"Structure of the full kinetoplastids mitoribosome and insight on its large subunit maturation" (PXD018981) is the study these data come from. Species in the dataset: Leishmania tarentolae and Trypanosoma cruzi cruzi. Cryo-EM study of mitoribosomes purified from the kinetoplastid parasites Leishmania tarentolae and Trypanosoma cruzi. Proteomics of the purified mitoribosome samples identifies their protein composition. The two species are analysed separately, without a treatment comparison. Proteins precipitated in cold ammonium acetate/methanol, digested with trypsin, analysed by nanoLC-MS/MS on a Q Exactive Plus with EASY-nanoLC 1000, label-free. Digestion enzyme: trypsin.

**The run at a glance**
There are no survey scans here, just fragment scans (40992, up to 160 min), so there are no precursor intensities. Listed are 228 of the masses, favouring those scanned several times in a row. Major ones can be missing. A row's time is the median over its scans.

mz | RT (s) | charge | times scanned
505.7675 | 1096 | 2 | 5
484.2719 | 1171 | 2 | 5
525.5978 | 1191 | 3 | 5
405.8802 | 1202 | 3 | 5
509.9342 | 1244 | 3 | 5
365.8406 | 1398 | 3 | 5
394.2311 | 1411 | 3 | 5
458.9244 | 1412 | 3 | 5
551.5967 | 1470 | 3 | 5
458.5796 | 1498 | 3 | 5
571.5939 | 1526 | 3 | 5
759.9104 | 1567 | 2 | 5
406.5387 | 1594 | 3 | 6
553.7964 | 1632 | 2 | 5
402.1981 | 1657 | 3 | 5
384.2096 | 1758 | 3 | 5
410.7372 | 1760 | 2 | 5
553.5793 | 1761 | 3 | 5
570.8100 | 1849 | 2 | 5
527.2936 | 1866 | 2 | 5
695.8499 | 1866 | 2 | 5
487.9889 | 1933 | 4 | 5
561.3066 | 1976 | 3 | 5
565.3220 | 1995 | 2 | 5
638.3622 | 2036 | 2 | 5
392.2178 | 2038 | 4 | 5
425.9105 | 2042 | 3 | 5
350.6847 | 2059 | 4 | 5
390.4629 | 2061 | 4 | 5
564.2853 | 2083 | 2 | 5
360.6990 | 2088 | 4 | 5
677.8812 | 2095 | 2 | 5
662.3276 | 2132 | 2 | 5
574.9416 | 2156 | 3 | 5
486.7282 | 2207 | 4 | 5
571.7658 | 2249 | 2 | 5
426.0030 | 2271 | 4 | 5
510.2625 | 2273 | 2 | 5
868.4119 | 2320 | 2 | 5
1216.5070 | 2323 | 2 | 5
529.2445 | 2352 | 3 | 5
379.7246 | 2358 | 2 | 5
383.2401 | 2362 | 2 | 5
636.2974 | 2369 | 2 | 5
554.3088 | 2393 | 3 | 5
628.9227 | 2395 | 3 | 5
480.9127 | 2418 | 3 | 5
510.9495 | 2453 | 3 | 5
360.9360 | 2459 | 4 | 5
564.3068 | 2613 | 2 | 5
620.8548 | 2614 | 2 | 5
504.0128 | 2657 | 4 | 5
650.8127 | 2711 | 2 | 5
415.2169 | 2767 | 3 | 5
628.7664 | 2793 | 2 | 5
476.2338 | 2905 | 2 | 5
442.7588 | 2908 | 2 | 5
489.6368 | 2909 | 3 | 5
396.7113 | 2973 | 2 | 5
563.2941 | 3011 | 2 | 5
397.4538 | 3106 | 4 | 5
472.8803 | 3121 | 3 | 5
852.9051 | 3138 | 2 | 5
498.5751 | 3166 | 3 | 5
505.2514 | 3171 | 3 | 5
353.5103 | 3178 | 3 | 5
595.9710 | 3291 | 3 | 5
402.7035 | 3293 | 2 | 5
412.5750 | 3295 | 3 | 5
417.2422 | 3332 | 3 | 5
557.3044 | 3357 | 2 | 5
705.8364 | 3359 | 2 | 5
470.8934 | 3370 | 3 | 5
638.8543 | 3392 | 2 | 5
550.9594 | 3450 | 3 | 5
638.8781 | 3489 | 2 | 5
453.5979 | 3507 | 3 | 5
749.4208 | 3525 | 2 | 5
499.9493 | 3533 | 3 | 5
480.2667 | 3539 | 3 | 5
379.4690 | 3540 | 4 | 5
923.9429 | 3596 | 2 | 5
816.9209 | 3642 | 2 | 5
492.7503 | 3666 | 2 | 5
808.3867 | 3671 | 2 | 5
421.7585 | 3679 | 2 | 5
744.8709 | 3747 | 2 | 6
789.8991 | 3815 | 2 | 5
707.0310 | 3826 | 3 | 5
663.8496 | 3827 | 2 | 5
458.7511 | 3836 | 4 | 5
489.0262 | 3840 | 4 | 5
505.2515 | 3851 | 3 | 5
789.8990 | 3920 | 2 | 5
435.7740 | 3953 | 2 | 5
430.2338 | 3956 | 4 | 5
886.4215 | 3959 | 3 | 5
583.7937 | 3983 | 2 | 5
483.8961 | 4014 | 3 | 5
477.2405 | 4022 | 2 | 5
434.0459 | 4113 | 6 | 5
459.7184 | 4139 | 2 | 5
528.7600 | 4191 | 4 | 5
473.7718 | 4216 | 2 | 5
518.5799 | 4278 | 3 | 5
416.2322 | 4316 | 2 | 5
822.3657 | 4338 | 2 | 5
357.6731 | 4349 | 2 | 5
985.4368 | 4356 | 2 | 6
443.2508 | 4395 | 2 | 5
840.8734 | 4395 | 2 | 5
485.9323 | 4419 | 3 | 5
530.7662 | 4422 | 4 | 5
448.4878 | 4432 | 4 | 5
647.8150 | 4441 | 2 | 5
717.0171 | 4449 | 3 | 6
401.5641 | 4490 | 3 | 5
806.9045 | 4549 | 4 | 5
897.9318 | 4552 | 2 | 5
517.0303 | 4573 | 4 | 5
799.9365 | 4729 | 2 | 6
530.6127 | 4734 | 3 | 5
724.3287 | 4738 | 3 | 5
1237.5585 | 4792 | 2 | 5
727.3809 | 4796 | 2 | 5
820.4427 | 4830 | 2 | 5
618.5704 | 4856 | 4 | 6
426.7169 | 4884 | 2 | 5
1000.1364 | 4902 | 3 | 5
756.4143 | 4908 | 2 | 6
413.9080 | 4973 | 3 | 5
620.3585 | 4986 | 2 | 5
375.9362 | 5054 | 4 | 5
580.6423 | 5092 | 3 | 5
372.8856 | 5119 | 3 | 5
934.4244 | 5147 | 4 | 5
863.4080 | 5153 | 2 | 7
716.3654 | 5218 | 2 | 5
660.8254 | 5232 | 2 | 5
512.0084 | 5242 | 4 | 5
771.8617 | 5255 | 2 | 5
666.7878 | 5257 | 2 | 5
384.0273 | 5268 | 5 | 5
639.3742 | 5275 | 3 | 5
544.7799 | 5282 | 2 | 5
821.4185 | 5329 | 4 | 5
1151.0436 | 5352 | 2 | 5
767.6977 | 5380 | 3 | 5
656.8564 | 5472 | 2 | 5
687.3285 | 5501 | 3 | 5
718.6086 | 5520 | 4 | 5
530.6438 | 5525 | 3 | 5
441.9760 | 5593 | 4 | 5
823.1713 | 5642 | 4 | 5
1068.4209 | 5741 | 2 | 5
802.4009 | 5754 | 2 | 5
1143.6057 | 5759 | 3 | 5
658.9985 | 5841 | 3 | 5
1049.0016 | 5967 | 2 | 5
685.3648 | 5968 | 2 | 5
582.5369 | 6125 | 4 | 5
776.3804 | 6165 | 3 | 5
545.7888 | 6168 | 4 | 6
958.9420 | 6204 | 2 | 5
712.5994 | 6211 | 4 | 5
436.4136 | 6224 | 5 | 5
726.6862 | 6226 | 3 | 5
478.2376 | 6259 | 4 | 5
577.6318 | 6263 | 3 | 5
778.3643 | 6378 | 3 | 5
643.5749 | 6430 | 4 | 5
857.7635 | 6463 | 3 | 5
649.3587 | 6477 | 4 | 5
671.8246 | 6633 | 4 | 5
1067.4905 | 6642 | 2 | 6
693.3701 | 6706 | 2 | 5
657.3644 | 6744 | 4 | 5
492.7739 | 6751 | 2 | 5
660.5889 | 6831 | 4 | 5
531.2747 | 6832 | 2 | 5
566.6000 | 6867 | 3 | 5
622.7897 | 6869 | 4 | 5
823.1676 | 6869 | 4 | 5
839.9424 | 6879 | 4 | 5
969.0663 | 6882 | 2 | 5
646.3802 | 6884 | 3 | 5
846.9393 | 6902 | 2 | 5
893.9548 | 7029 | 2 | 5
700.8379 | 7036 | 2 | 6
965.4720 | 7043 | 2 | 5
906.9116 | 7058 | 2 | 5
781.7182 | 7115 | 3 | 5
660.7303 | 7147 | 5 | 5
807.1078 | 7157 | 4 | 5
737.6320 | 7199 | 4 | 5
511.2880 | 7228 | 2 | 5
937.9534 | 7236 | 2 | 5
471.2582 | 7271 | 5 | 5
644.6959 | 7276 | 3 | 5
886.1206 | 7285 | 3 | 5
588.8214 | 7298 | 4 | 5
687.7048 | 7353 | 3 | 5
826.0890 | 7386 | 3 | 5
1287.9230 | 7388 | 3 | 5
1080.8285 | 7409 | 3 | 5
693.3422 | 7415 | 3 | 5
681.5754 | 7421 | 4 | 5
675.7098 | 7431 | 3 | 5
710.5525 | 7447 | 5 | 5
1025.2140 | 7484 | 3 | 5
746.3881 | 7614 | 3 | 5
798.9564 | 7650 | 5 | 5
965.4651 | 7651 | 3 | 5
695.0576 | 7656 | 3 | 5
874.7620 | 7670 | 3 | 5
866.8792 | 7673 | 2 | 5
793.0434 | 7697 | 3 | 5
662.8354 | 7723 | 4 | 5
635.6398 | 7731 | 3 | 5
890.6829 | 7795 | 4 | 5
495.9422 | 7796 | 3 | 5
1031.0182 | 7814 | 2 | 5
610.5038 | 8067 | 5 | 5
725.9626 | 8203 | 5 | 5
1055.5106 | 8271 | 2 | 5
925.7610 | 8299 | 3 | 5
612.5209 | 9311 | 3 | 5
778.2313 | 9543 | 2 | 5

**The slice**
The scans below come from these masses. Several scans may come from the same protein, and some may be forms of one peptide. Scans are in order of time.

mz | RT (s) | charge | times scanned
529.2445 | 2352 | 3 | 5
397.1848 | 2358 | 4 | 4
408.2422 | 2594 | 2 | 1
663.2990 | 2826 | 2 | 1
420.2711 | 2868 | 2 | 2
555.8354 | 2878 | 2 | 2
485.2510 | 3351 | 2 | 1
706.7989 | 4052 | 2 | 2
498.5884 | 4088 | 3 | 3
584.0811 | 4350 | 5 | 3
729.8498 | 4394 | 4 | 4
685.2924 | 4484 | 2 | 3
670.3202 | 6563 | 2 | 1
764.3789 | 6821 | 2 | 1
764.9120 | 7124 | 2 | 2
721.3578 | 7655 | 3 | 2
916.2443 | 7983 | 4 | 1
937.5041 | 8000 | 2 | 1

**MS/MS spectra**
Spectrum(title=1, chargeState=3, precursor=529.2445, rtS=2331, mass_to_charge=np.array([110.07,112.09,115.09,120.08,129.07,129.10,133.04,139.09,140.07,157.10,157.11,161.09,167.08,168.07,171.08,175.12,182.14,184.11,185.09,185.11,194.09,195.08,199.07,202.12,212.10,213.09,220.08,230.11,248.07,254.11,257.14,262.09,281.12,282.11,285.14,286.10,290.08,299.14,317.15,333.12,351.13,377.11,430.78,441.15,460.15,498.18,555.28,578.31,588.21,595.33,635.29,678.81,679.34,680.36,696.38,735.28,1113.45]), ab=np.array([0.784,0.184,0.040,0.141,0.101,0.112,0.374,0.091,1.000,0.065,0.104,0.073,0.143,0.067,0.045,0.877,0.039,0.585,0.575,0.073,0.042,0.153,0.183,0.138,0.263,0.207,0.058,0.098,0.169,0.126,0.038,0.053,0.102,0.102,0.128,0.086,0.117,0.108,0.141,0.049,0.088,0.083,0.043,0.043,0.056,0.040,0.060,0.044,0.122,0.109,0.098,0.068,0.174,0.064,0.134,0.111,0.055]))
Peptide call: QTSC(+57.02)EFHTTYRR
Confidence in the match: 0.99
Protein: Uncharacterized protein (LtaPh_3300100, A0A640KW45)
Assignments: 110.07: imm H, 112.09: imm R-NH3, 120.08: imm F, 133.04: imm C(cam), 157.11: y(1)-H2O, 175.12: y(1), 202.12: a(2), 212.10: b(2)-H2O, 213.09: b(2)-NH3, 220.08: int(SC(+57.02)-CO), 230.11: b(2), 248.07: int(SC(+57.02)), 257.14: int(FH-CO), 262.09: int(C(+57.02)E-CO), 285.14: int(FH), 290.08: int(C(+57.02)E), 299.14: b(3)-H2O, 317.15: b(3), 377.11: int(SC(+57.02)E), 460.15: b(4)-NH3, 555.28: y(8)^2, 578.31: y(4)-NH3, 588.21: b(5)-H2O, 595.33: y(4), 635.29: y(9)^2, 678.81: y(10)^2, 679.34: y(5)-NH3, 696.38: y(5), 735.28: b(6)-H2O

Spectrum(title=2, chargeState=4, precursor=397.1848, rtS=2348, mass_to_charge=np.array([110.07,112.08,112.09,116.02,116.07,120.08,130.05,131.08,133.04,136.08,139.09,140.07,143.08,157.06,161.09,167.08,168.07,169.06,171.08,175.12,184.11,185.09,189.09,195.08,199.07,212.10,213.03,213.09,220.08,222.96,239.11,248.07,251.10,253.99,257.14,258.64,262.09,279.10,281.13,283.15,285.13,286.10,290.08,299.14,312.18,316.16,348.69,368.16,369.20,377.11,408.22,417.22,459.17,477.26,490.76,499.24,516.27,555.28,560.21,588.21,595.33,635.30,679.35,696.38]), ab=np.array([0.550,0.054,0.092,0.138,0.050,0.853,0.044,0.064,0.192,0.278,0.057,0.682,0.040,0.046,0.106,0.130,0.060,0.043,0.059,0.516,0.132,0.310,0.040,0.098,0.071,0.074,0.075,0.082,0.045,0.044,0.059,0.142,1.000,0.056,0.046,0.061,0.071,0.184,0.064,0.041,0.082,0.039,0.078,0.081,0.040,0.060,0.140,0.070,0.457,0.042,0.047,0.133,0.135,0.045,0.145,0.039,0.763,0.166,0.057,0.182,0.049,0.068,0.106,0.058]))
Same neutral mass as scan 1, at another charge and at about the same time. Shared peaks include scan 1's y(1), y(4), y(5), y(8)^2 and y(9)^2.
Peptide call: QTSC(+57.02)EFHTTYRR
Confidence in the match: 0.99
Protein: Uncharacterized protein (LtaPh_3300100, A0A640KW45)
Assignments: 110.07: imm H, 112.09: imm R-NH3, 120.08: imm F, 133.04: imm C(cam), 136.08: imm Y, 175.12: y(1), 212.10: b(2)-H2O, 213.09: b(2)-NH3, 299.14: b(3)-H2O, 348.69: y(5)^2, 377.11: int(SC(+57.02)E), 408.22: y(6)-H2O^2, 417.22: y(6)^2, 459.17: b(4)-H2O, 477.26: y(3)-NH3, 490.76: y(7)^2, 555.28: y(8)^2, 588.21: b(5)-H2O, 595.33: y(4), 635.30: y(9)^2, 679.35: y(5)-NH3, 696.38: y(5)

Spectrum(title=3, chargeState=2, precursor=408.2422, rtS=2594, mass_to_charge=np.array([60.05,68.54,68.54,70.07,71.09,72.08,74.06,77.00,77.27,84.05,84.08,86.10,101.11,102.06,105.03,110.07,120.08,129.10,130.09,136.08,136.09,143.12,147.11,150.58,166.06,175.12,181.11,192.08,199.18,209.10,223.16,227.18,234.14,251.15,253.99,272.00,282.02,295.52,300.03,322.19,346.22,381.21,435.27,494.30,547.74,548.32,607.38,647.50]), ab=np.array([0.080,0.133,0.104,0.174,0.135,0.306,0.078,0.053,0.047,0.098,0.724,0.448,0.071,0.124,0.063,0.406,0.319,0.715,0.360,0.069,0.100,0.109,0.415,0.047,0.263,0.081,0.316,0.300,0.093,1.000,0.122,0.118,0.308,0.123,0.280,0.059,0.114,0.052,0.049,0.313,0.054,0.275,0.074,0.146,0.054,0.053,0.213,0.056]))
Peptide call: AHIIFSK
Confidence in the match: 0.99
Protein: Enoyl reductase (ER) domain-containing protein (LtaPh_2912000, A0A640KKY4)
Assignments: 60.05: imm S, 84.08: imm K-NH3, 86.10: imm L/I, 101.11: imm K, 110.07: imm H, 120.08: imm F, 129.10: y(1)-H2O, 130.09: y(1)-NH3, 147.11: y(1), 181.11: a(2), 199.18: int(II-CO), 209.10: b(2), 223.16: int(HI-CO), 227.18: int(II), 234.14: y(2), 251.15: int(HI), 322.19: b(3), 381.21: y(3), 435.27: b(4), 494.30: y(4), 607.38: y(5)

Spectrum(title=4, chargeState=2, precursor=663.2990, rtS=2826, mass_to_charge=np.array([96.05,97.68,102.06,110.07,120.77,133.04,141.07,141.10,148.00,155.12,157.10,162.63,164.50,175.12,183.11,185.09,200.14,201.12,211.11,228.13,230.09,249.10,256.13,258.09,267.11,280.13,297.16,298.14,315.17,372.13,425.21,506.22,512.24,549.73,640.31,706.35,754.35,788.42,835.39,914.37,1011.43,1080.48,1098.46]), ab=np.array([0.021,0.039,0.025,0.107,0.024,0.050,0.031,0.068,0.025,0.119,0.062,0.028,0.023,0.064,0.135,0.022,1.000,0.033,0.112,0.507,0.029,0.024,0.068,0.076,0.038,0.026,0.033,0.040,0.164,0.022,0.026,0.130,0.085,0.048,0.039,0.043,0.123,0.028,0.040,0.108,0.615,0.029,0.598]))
Peptide call: NISPC(+57.02)NQSSYR
Confidence in the match: 0.99
Protein: Uncharacterized protein (LtaPh_3654300, A0A640KW84)
Assignments: 133.04: imm C(cam), 157.10: int(SP-CO), 175.12: y(1), 183.11: int(IS-H2O), 185.09: int(SP), 200.14: a(2), 201.12: int(IS), 211.11: b(2)-NH3, 228.13: b(2), 230.09: int(PC(+57.02)-CO), 258.09: int(PC(+57.02)), 297.16: b(3)-H2O, 298.14: b(3)-NH3, 315.17: b(3), 372.13: int(PC(+57.02)N), 425.21: y(3), 506.22: y(8)^2, 512.24: y(4), 549.73: y(9)^2, 640.31: y(5), 754.35: y(6), 914.37: y(7), 1011.43: y(8), 1098.46: y(9)

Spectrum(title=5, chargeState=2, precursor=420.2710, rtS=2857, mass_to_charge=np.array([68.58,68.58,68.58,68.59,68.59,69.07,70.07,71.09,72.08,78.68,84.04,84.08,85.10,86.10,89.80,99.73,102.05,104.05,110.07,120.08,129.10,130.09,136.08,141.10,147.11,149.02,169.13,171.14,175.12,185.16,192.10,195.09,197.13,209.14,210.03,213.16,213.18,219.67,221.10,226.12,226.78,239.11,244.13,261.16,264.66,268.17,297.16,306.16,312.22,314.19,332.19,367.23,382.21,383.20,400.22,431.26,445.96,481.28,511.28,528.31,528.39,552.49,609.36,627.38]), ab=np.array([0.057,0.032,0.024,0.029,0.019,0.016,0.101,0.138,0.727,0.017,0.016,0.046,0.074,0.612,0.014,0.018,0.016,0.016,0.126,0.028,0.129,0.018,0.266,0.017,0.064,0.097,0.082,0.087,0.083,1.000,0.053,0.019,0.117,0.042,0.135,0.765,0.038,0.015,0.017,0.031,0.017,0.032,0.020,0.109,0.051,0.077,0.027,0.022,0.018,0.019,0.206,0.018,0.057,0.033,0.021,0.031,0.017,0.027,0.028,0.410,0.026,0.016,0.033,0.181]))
Peptide call: VIVPVANK
Confidence in the match: 0.99
Protein: Enoyl reductase (ER) domain-containing protein (LtaPh_2912000, A0A640KKY4)
Assignments: 70.07: imm P, 72.08: imm V, 84.08: imm K-NH3, 86.10: imm L/I, 129.10: y(1)-H2O, 130.09: y(1)-NH3, 147.11: y(1), 169.13: int(VP-CO), 185.16: a(2), 197.13: int(VP), 213.16: b(2), 244.13: y(2)-NH3, 261.16: y(2), 264.66: y(5)^2, 268.17: int(PVA), 314.19: y(6)^2, 332.19: y(3), 367.23: int(VPVA), 382.21: int(PVAN), 431.26: y(4), 511.28: y(5)-NH3, 528.31: y(5), 627.38: y(6)

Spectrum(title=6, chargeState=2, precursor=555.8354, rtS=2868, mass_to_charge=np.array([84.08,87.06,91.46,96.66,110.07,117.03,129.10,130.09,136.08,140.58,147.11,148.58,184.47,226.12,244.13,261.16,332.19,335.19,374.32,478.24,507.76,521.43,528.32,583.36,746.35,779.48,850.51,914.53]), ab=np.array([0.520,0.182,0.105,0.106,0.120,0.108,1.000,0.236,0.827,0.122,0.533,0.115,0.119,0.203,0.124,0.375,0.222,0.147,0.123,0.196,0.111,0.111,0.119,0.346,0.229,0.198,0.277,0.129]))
Against scan 5, this peptide measures about 271.13 Da heavier. Recurring here: scan 5's y(1), y(2), y(3) and y(5).
Peptide call: DRVIVPVANK
Confidence in the match: 0.90
Protein: Enoyl reductase (ER) domain-containing protein (LtaPh_2912000, A0A640KKY4)
Assignments: 84.08: imm K-NH3, 87.06: imm N, 129.10: y(1)-H2O, 130.09: y(1)-NH3, 147.11: y(1), 244.13: y(2)-NH3, 261.16: y(2), 332.19: y(3), 528.32: y(5), 583.36: b(5), 779.48: b(7), 850.51: b(8)

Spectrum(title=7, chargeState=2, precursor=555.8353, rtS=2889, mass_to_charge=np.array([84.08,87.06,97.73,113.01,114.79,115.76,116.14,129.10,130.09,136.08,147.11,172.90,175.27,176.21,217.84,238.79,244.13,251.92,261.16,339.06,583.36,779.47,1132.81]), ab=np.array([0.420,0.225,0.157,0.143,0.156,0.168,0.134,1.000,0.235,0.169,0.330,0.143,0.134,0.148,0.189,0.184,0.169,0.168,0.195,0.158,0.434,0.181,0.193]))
Same precursor as scan 6 and at about the same time. The peaks in common include scan 6's b(5), b(7), y(1) and y(2).
Peptide call: DRVIVPVANK
Confidence in the match: 0.90
Protein: Enoyl reductase (ER) domain-containing protein (LtaPh_2912000, A0A640KKY4)
Assignments: 84.08: imm K-NH3, 87.06: imm N, 129.10: y(1)-H2O, 130.09: y(1)-NH3, 147.11: y(1), 244.13: y(2)-NH3, 261.16: y(2), 583.36: b(5), 779.47: b(7)

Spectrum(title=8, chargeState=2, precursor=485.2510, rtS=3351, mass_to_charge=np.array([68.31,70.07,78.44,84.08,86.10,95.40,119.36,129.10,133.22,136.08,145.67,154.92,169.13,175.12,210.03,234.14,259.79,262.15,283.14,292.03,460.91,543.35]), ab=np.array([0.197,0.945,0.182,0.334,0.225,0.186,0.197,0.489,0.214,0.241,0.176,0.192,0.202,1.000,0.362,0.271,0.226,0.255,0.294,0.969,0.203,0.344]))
Peptide call: unknown

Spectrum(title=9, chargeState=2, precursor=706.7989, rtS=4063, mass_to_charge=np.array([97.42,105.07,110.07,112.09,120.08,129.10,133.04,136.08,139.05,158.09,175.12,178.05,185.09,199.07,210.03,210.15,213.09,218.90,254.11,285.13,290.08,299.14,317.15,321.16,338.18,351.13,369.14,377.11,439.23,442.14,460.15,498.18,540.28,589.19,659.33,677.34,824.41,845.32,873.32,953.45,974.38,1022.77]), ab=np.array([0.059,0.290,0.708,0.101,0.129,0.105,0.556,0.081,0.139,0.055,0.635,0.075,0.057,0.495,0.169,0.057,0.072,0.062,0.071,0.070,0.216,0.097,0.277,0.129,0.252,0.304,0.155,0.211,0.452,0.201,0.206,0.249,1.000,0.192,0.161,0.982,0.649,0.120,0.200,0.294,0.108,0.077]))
Peptide call: (-17.03)-QTSC(+57.02)EFHTTYR
Confidence in the match: 0.99
Protein: Uncharacterized protein (LtaPh_3300100, A0A640KW45)
Assignments: 110.07: imm H, 112.09: imm R-NH3, 120.08: imm F, 133.04: imm C(cam), 136.08: imm Y, 158.09: y(1)-NH3, 175.12: y(1), 185.09: a(2), 213.09: b(2), 285.13: int(FH), 290.08: int(C(+57.02)E), 321.16: y(2)-NH3, 338.18: y(2), 377.11: int(SC(+57.02)E), 439.23: y(3), 442.14: b(4)-H2O, 460.15: b(4), 540.28: y(4), 589.19: b(5), 659.33: y(5)-H2O, 677.34: y(5), 824.41: y(6), 873.32: b(7), 953.45: y(7), 974.38: b(8)

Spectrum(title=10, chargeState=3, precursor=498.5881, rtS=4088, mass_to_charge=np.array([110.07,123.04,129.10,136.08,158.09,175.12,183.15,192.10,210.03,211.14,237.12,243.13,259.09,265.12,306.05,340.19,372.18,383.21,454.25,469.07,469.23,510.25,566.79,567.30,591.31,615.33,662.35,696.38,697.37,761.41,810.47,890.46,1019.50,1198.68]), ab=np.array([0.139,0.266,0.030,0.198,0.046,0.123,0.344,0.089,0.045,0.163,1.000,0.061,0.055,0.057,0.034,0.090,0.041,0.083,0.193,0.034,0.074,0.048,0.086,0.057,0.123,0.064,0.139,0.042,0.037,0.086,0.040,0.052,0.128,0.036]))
Peptide call: TYPLEEVAHAHAR
Confidence in the match: 0.99
Protein: Enoyl reductase (ER) domain-containing protein (LtaPh_2912000, A0A640KKY4)
Assignments: 110.07: imm H, 136.08: imm Y, 158.09: y(1)-NH3, 175.12: y(1), 183.15: int(PL-CO), 211.14: int(PL), 237.12: a(2), 243.13: int(LE), 259.09: int(EE), 265.12: b(2), 340.19: int(PLE), 372.18: int(LEE), 383.21: y(3), 454.25: y(4), 469.23: int(PLEE), 510.25: y(9)^2, 566.79: y(10)^2, 591.31: y(5), 615.33: y(11)^2, 662.35: y(6), 761.41: y(7), 890.46: y(8), 1019.50: y(9)

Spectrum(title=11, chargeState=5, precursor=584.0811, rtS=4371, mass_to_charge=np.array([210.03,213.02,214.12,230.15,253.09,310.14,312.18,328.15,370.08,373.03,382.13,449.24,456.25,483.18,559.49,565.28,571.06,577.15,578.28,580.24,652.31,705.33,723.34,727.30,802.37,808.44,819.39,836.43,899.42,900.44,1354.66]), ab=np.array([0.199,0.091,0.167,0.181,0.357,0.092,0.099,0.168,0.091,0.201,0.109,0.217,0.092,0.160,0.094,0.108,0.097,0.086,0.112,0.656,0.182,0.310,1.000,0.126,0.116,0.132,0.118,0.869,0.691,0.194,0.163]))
Peptide call: NVVHDSALFPTEHDPETKPSHEHHR
Confidence in the match: 0.90
Protein: Uncharacterized protein (LtaPh_3300100, A0A640KW45)
Assignments: 214.12: b(2), 230.15: int(TK), 253.09: int(HD), 310.14: int(PTE-H2O), 312.18: y(2), 328.15: int(PTE), 382.13: int(EHD), 449.24: y(3), 456.25: int(PETK), 483.18: int(TEHD), 565.28: b(5), 578.28: y(4), 580.24: int(PTEHD), 652.31: b(6), 705.33: b(7)-H2O, 723.34: b(7), 802.37: y(6), 808.44: a(8), 819.39: b(8)-NH3, 836.43: b(8), 899.42: y(7), 1354.66: y(11)

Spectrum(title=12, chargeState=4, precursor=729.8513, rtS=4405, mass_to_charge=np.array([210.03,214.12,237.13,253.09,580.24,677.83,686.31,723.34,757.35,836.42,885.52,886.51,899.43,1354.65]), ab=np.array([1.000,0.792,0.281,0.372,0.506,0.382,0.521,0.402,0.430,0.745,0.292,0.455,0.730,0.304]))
The same neutral mass as scan 11, in a different charge state. Recurring here: that scan's b(2), b(7), b(8), y(7) and y(11).
Peptide call: NVVHDSALFPTEHDPETKPSHEHHR
Confidence in the match: 0.60
Protein: Uncharacterized protein (LtaPh_3300100, A0A640KW45), if the peptide is right
Assignments: 214.12: b(2), 237.13: int(VH), 253.09: int(HD), 580.24: int(PTEHD), 677.83: y(11)^2, 723.34: b(7), 836.42: b(8), 899.43: y(7), 1354.65: y(11)

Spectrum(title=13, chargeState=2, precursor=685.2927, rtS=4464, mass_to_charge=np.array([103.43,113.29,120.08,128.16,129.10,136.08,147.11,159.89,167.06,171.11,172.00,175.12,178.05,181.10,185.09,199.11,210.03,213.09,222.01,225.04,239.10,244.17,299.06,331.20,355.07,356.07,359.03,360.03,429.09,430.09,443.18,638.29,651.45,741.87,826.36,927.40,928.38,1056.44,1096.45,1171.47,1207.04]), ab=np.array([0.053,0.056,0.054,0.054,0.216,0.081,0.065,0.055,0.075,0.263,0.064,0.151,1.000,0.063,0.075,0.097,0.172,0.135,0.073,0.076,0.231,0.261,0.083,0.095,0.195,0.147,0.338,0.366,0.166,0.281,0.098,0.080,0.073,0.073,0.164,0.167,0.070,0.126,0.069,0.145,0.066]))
Peptide call: TPDETGMC(+57.02)FSPK
Confidence in the match: 0.99
Protein: Enoyl reductase (ER) domain-containing protein (LtaPh_2912000, A0A640KKY4)
Assignments: 120.08: imm F, 129.10: y(1)-H2O, 147.11: y(1), 171.11: a(2), 181.10: b(2)-H2O, 199.11: b(2), 244.17: y(2), 331.20: y(3), 443.18: b(4), 638.29: y(5), 826.36: y(7), 927.40: y(8), 1056.44: y(9), 1171.47: y(10)

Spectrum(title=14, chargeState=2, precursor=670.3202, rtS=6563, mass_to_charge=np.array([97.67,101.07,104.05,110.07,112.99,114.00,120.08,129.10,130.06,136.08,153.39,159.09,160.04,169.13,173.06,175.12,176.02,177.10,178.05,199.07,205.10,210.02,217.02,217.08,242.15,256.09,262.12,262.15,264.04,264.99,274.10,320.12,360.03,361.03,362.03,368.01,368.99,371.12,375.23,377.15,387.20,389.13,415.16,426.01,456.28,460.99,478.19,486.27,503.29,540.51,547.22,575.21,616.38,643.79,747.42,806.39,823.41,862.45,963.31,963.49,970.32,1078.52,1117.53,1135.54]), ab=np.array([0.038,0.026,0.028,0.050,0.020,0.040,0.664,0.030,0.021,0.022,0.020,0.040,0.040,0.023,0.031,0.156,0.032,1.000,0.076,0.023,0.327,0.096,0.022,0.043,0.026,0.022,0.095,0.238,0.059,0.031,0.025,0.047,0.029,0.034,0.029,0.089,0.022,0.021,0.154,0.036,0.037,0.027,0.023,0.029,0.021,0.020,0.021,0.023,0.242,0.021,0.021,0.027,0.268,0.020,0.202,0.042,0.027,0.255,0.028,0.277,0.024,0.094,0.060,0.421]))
Peptide call: GFGDTDMLQISR
Confidence in the match: 0.99
Protein: Enoyl reductase (ER) domain-containing protein (LtaPh_2912000, A0A640KKY4)
Assignments: 101.07: imm Q, 104.05: imm M, 120.08: imm F, 173.06: int(GD), 175.12: y(1), 177.10: a(2), 199.07: int(DT-H2O), 205.10: b(2), 217.08: int(DT), 242.15: int(LQ), 256.09: int(GDT-H2O), 262.12: b(3), 262.15: y(2), 274.10: int(GDT), 320.12: int(FGD), 375.23: y(3), 377.15: b(4), 389.13: int(GDTD), 478.19: b(5), 486.27: y(4)-NH3, 503.29: y(4), 575.21: b(6)-H2O, 616.38: y(5), 747.42: y(6), 862.45: y(7), 963.49: y(8), 1078.52: y(9), 1117.53: y(10)-H2O, 1135.54: y(10)

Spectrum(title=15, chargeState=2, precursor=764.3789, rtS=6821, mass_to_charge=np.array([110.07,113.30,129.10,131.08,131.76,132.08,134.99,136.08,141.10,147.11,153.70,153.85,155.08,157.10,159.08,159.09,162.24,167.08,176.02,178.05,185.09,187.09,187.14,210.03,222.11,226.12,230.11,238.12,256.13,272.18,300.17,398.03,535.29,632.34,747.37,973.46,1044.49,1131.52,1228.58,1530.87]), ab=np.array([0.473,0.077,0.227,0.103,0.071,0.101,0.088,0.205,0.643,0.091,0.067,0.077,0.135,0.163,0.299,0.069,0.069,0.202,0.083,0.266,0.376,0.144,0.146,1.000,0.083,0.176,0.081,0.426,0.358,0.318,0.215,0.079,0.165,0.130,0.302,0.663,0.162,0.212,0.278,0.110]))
Peptide call: LWPSAPEPDGMLSK
Confidence in the match: 0.99
Protein: Uncharacterized protein (LtaPh_3654300, A0A640KW84)
Assignments: 129.10: y(1)-H2O, 147.11: y(1), 159.09: imm W, 238.12: int(PSA-H2O), 256.13: int(PSA), 272.18: a(2), 300.17: b(2), 535.29: y(5), 747.37: y(7), 973.46: y(9), 1044.49: y(10), 1131.52: y(11), 1228.58: y(12)

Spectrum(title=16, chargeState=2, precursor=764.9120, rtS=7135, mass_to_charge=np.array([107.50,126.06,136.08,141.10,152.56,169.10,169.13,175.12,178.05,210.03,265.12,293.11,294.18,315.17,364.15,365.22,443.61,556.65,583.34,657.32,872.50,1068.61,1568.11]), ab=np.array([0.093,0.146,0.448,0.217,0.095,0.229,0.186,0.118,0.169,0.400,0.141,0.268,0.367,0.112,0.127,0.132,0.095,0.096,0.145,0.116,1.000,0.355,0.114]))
Peptide call: YEAPPVPFTPLAAR
Confidence in the match: 0.90
Protein: Uncharacterized protein (LtaPh_3654300, A0A640KW84)
Assignments: 136.08: imm Y, 141.10: int(AP-CO), 169.10: int(AP), 175.12: y(1), 265.12: a(2), 293.11: b(2), 294.18: int(PPV), 364.15: b(3), 365.22: int(APPV), 583.34: y(11)^2, 657.32: b(6), 872.50: y(8), 1068.61: y(10)

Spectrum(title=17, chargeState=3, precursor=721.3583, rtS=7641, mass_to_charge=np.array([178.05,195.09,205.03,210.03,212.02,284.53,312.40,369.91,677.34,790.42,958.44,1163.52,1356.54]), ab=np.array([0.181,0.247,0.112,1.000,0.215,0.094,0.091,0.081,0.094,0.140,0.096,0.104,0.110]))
Peptide call: GHYTEGAELIDSVLDVC(+57.02)RK
Confidence in the match: 0.60
Protein: Tubulin beta chain (P08562, Trypanosoma cruzi), if the peptide is right
Assignments: 195.09: b(2), 677.34: y(5), 790.42: y(6), 958.44: b(9)

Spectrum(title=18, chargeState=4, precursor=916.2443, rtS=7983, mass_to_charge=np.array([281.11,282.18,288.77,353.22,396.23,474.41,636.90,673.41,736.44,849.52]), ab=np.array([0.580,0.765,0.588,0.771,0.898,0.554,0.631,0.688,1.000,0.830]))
Peptide call: APLAIGNVLPLGQITEGC(+57.02)IVC(+57.02)NVEAKVGDRGTIAR
Confidence in the match: 0.60
Protein: Putative 60S ribosomal protein L8 (C3747_170g49, A0A2V2W571, Trypanosoma cruzi), if the peptide is right
Assignments: 282.18: b(3), 353.22: b(4), 396.23: int(PLGQ), 673.41: y(6), 736.44: b(8), 849.52: b(9)

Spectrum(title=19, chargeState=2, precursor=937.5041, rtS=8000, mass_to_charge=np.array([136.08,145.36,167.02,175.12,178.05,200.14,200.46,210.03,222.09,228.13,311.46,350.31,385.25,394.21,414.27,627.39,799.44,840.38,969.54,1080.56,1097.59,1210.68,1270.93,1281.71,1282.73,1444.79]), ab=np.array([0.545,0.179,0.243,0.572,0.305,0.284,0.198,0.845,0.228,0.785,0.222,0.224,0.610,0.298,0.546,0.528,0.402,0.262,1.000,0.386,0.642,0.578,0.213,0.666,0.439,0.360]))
Peptide call: LNTTYALQGLGDLEPLR
Confidence in the match: 0.99
Protein: Uncharacterized protein (LtaPh_3654300, A0A640KW84)
Assignments: 136.08: imm Y, 175.12: y(1), 200.14: a(2), 228.13: b(2), 385.25: y(3), 627.39: y(5), 799.44: y(7), 969.54: y(9), 1080.56: y(10)-NH3, 1097.59: y(10), 1210.68: y(11), 1281.71: y(12), 1444.79: y(13)

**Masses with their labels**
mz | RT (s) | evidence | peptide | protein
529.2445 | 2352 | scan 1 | QTSC(+57.02)EFHTTYRR | Uncharacterized protein (A0A640KW45)
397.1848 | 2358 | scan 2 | QTSC(+57.02)EFHTTYRR | Uncharacterized protein (A0A640KW45)
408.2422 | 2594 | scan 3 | AHIIFSK | Enoyl reductase (ER) domain-containing protein (A0A640KKY4)
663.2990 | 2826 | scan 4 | NISPC(+57.02)NQSSYR | Uncharacterized protein (A0A640KW84)
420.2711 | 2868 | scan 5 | VIVPVANK | Enoyl reductase (ER) domain-containing protein (A0A640KKY4)
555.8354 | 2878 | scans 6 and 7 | DRVIVPVANK | Enoyl reductase (ER) domain-containing protein (A0A640KKY4)
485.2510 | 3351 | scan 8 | unlabelled | -
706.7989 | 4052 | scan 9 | (-17.03)-QTSC(+57.02)EFHTTYR | Uncharacterized protein (A0A640KW45)
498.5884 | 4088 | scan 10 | TYPLEEVAHAHAR | Enoyl reductase (ER) domain-containing protein (A0A640KKY4)
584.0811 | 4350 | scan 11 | NVVHDSALFPTEHDPETKPSHEHHR | Uncharacterized protein (A0A640KW45)
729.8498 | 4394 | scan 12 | NVVHDSALFPTEHDPETKPSHEHHR (uncertain) | Uncharacterized protein (A0A640KW45), if the peptide is right
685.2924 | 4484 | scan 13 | TPDETGMC(+57.02)FSPK | Enoyl reductase (ER) domain-containing protein (A0A640KKY4)
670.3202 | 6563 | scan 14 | GFGDTDMLQISR | Enoyl reductase (ER) domain-containing protein (A0A640KKY4)
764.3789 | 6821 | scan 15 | LWPSAPEPDGMLSK | Uncharacterized protein (A0A640KW84)
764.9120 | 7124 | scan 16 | YEAPPVPFTPLAAR | Uncharacterized protein (A0A640KW84)
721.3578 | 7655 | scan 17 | GHYTEGAELIDSVLDVC(+57.02)RK (uncertain) | Tubulin beta chain (P08562), if the peptide is right
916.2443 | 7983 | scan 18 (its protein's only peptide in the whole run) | APLAIGNVLPLGQITEGC(+57.02)IVC(+57.02)NVEAKVGDRGTIAR (uncertain) | Putative 60S ribosomal protein L8 (A0A2V2W571), if the peptide is right (rests on one peptide)
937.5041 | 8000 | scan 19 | LNTTYALQGLGDLEPLR | Uncharacterized protein (A0A640KW84)

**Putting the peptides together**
- Scans 1, 2, 9 and 11: 3 peptides of Uncharacterized protein (LtaPh_3300100, A0A640KW45). These scans cover residues 429-465 of its 505 residues. Scan 12 may belong here too.
- Scans 3, 5, 6, 7, 10, 13 and 14: 6 peptides of Enoyl reductase (ER) domain-containing protein (LtaPh_2912000, A0A640KKY4). These scans cover residues 11-22, 195-206, 265-271 and 297-319 of its 350 residues.
- Scans 4, 15, 16 and 19: 4 peptides of Uncharacterized protein (LtaPh_3654300, A0A640KW84). These scans cover residues 51-61, 81-97, 121-134 and 141-154 of its 371 residues.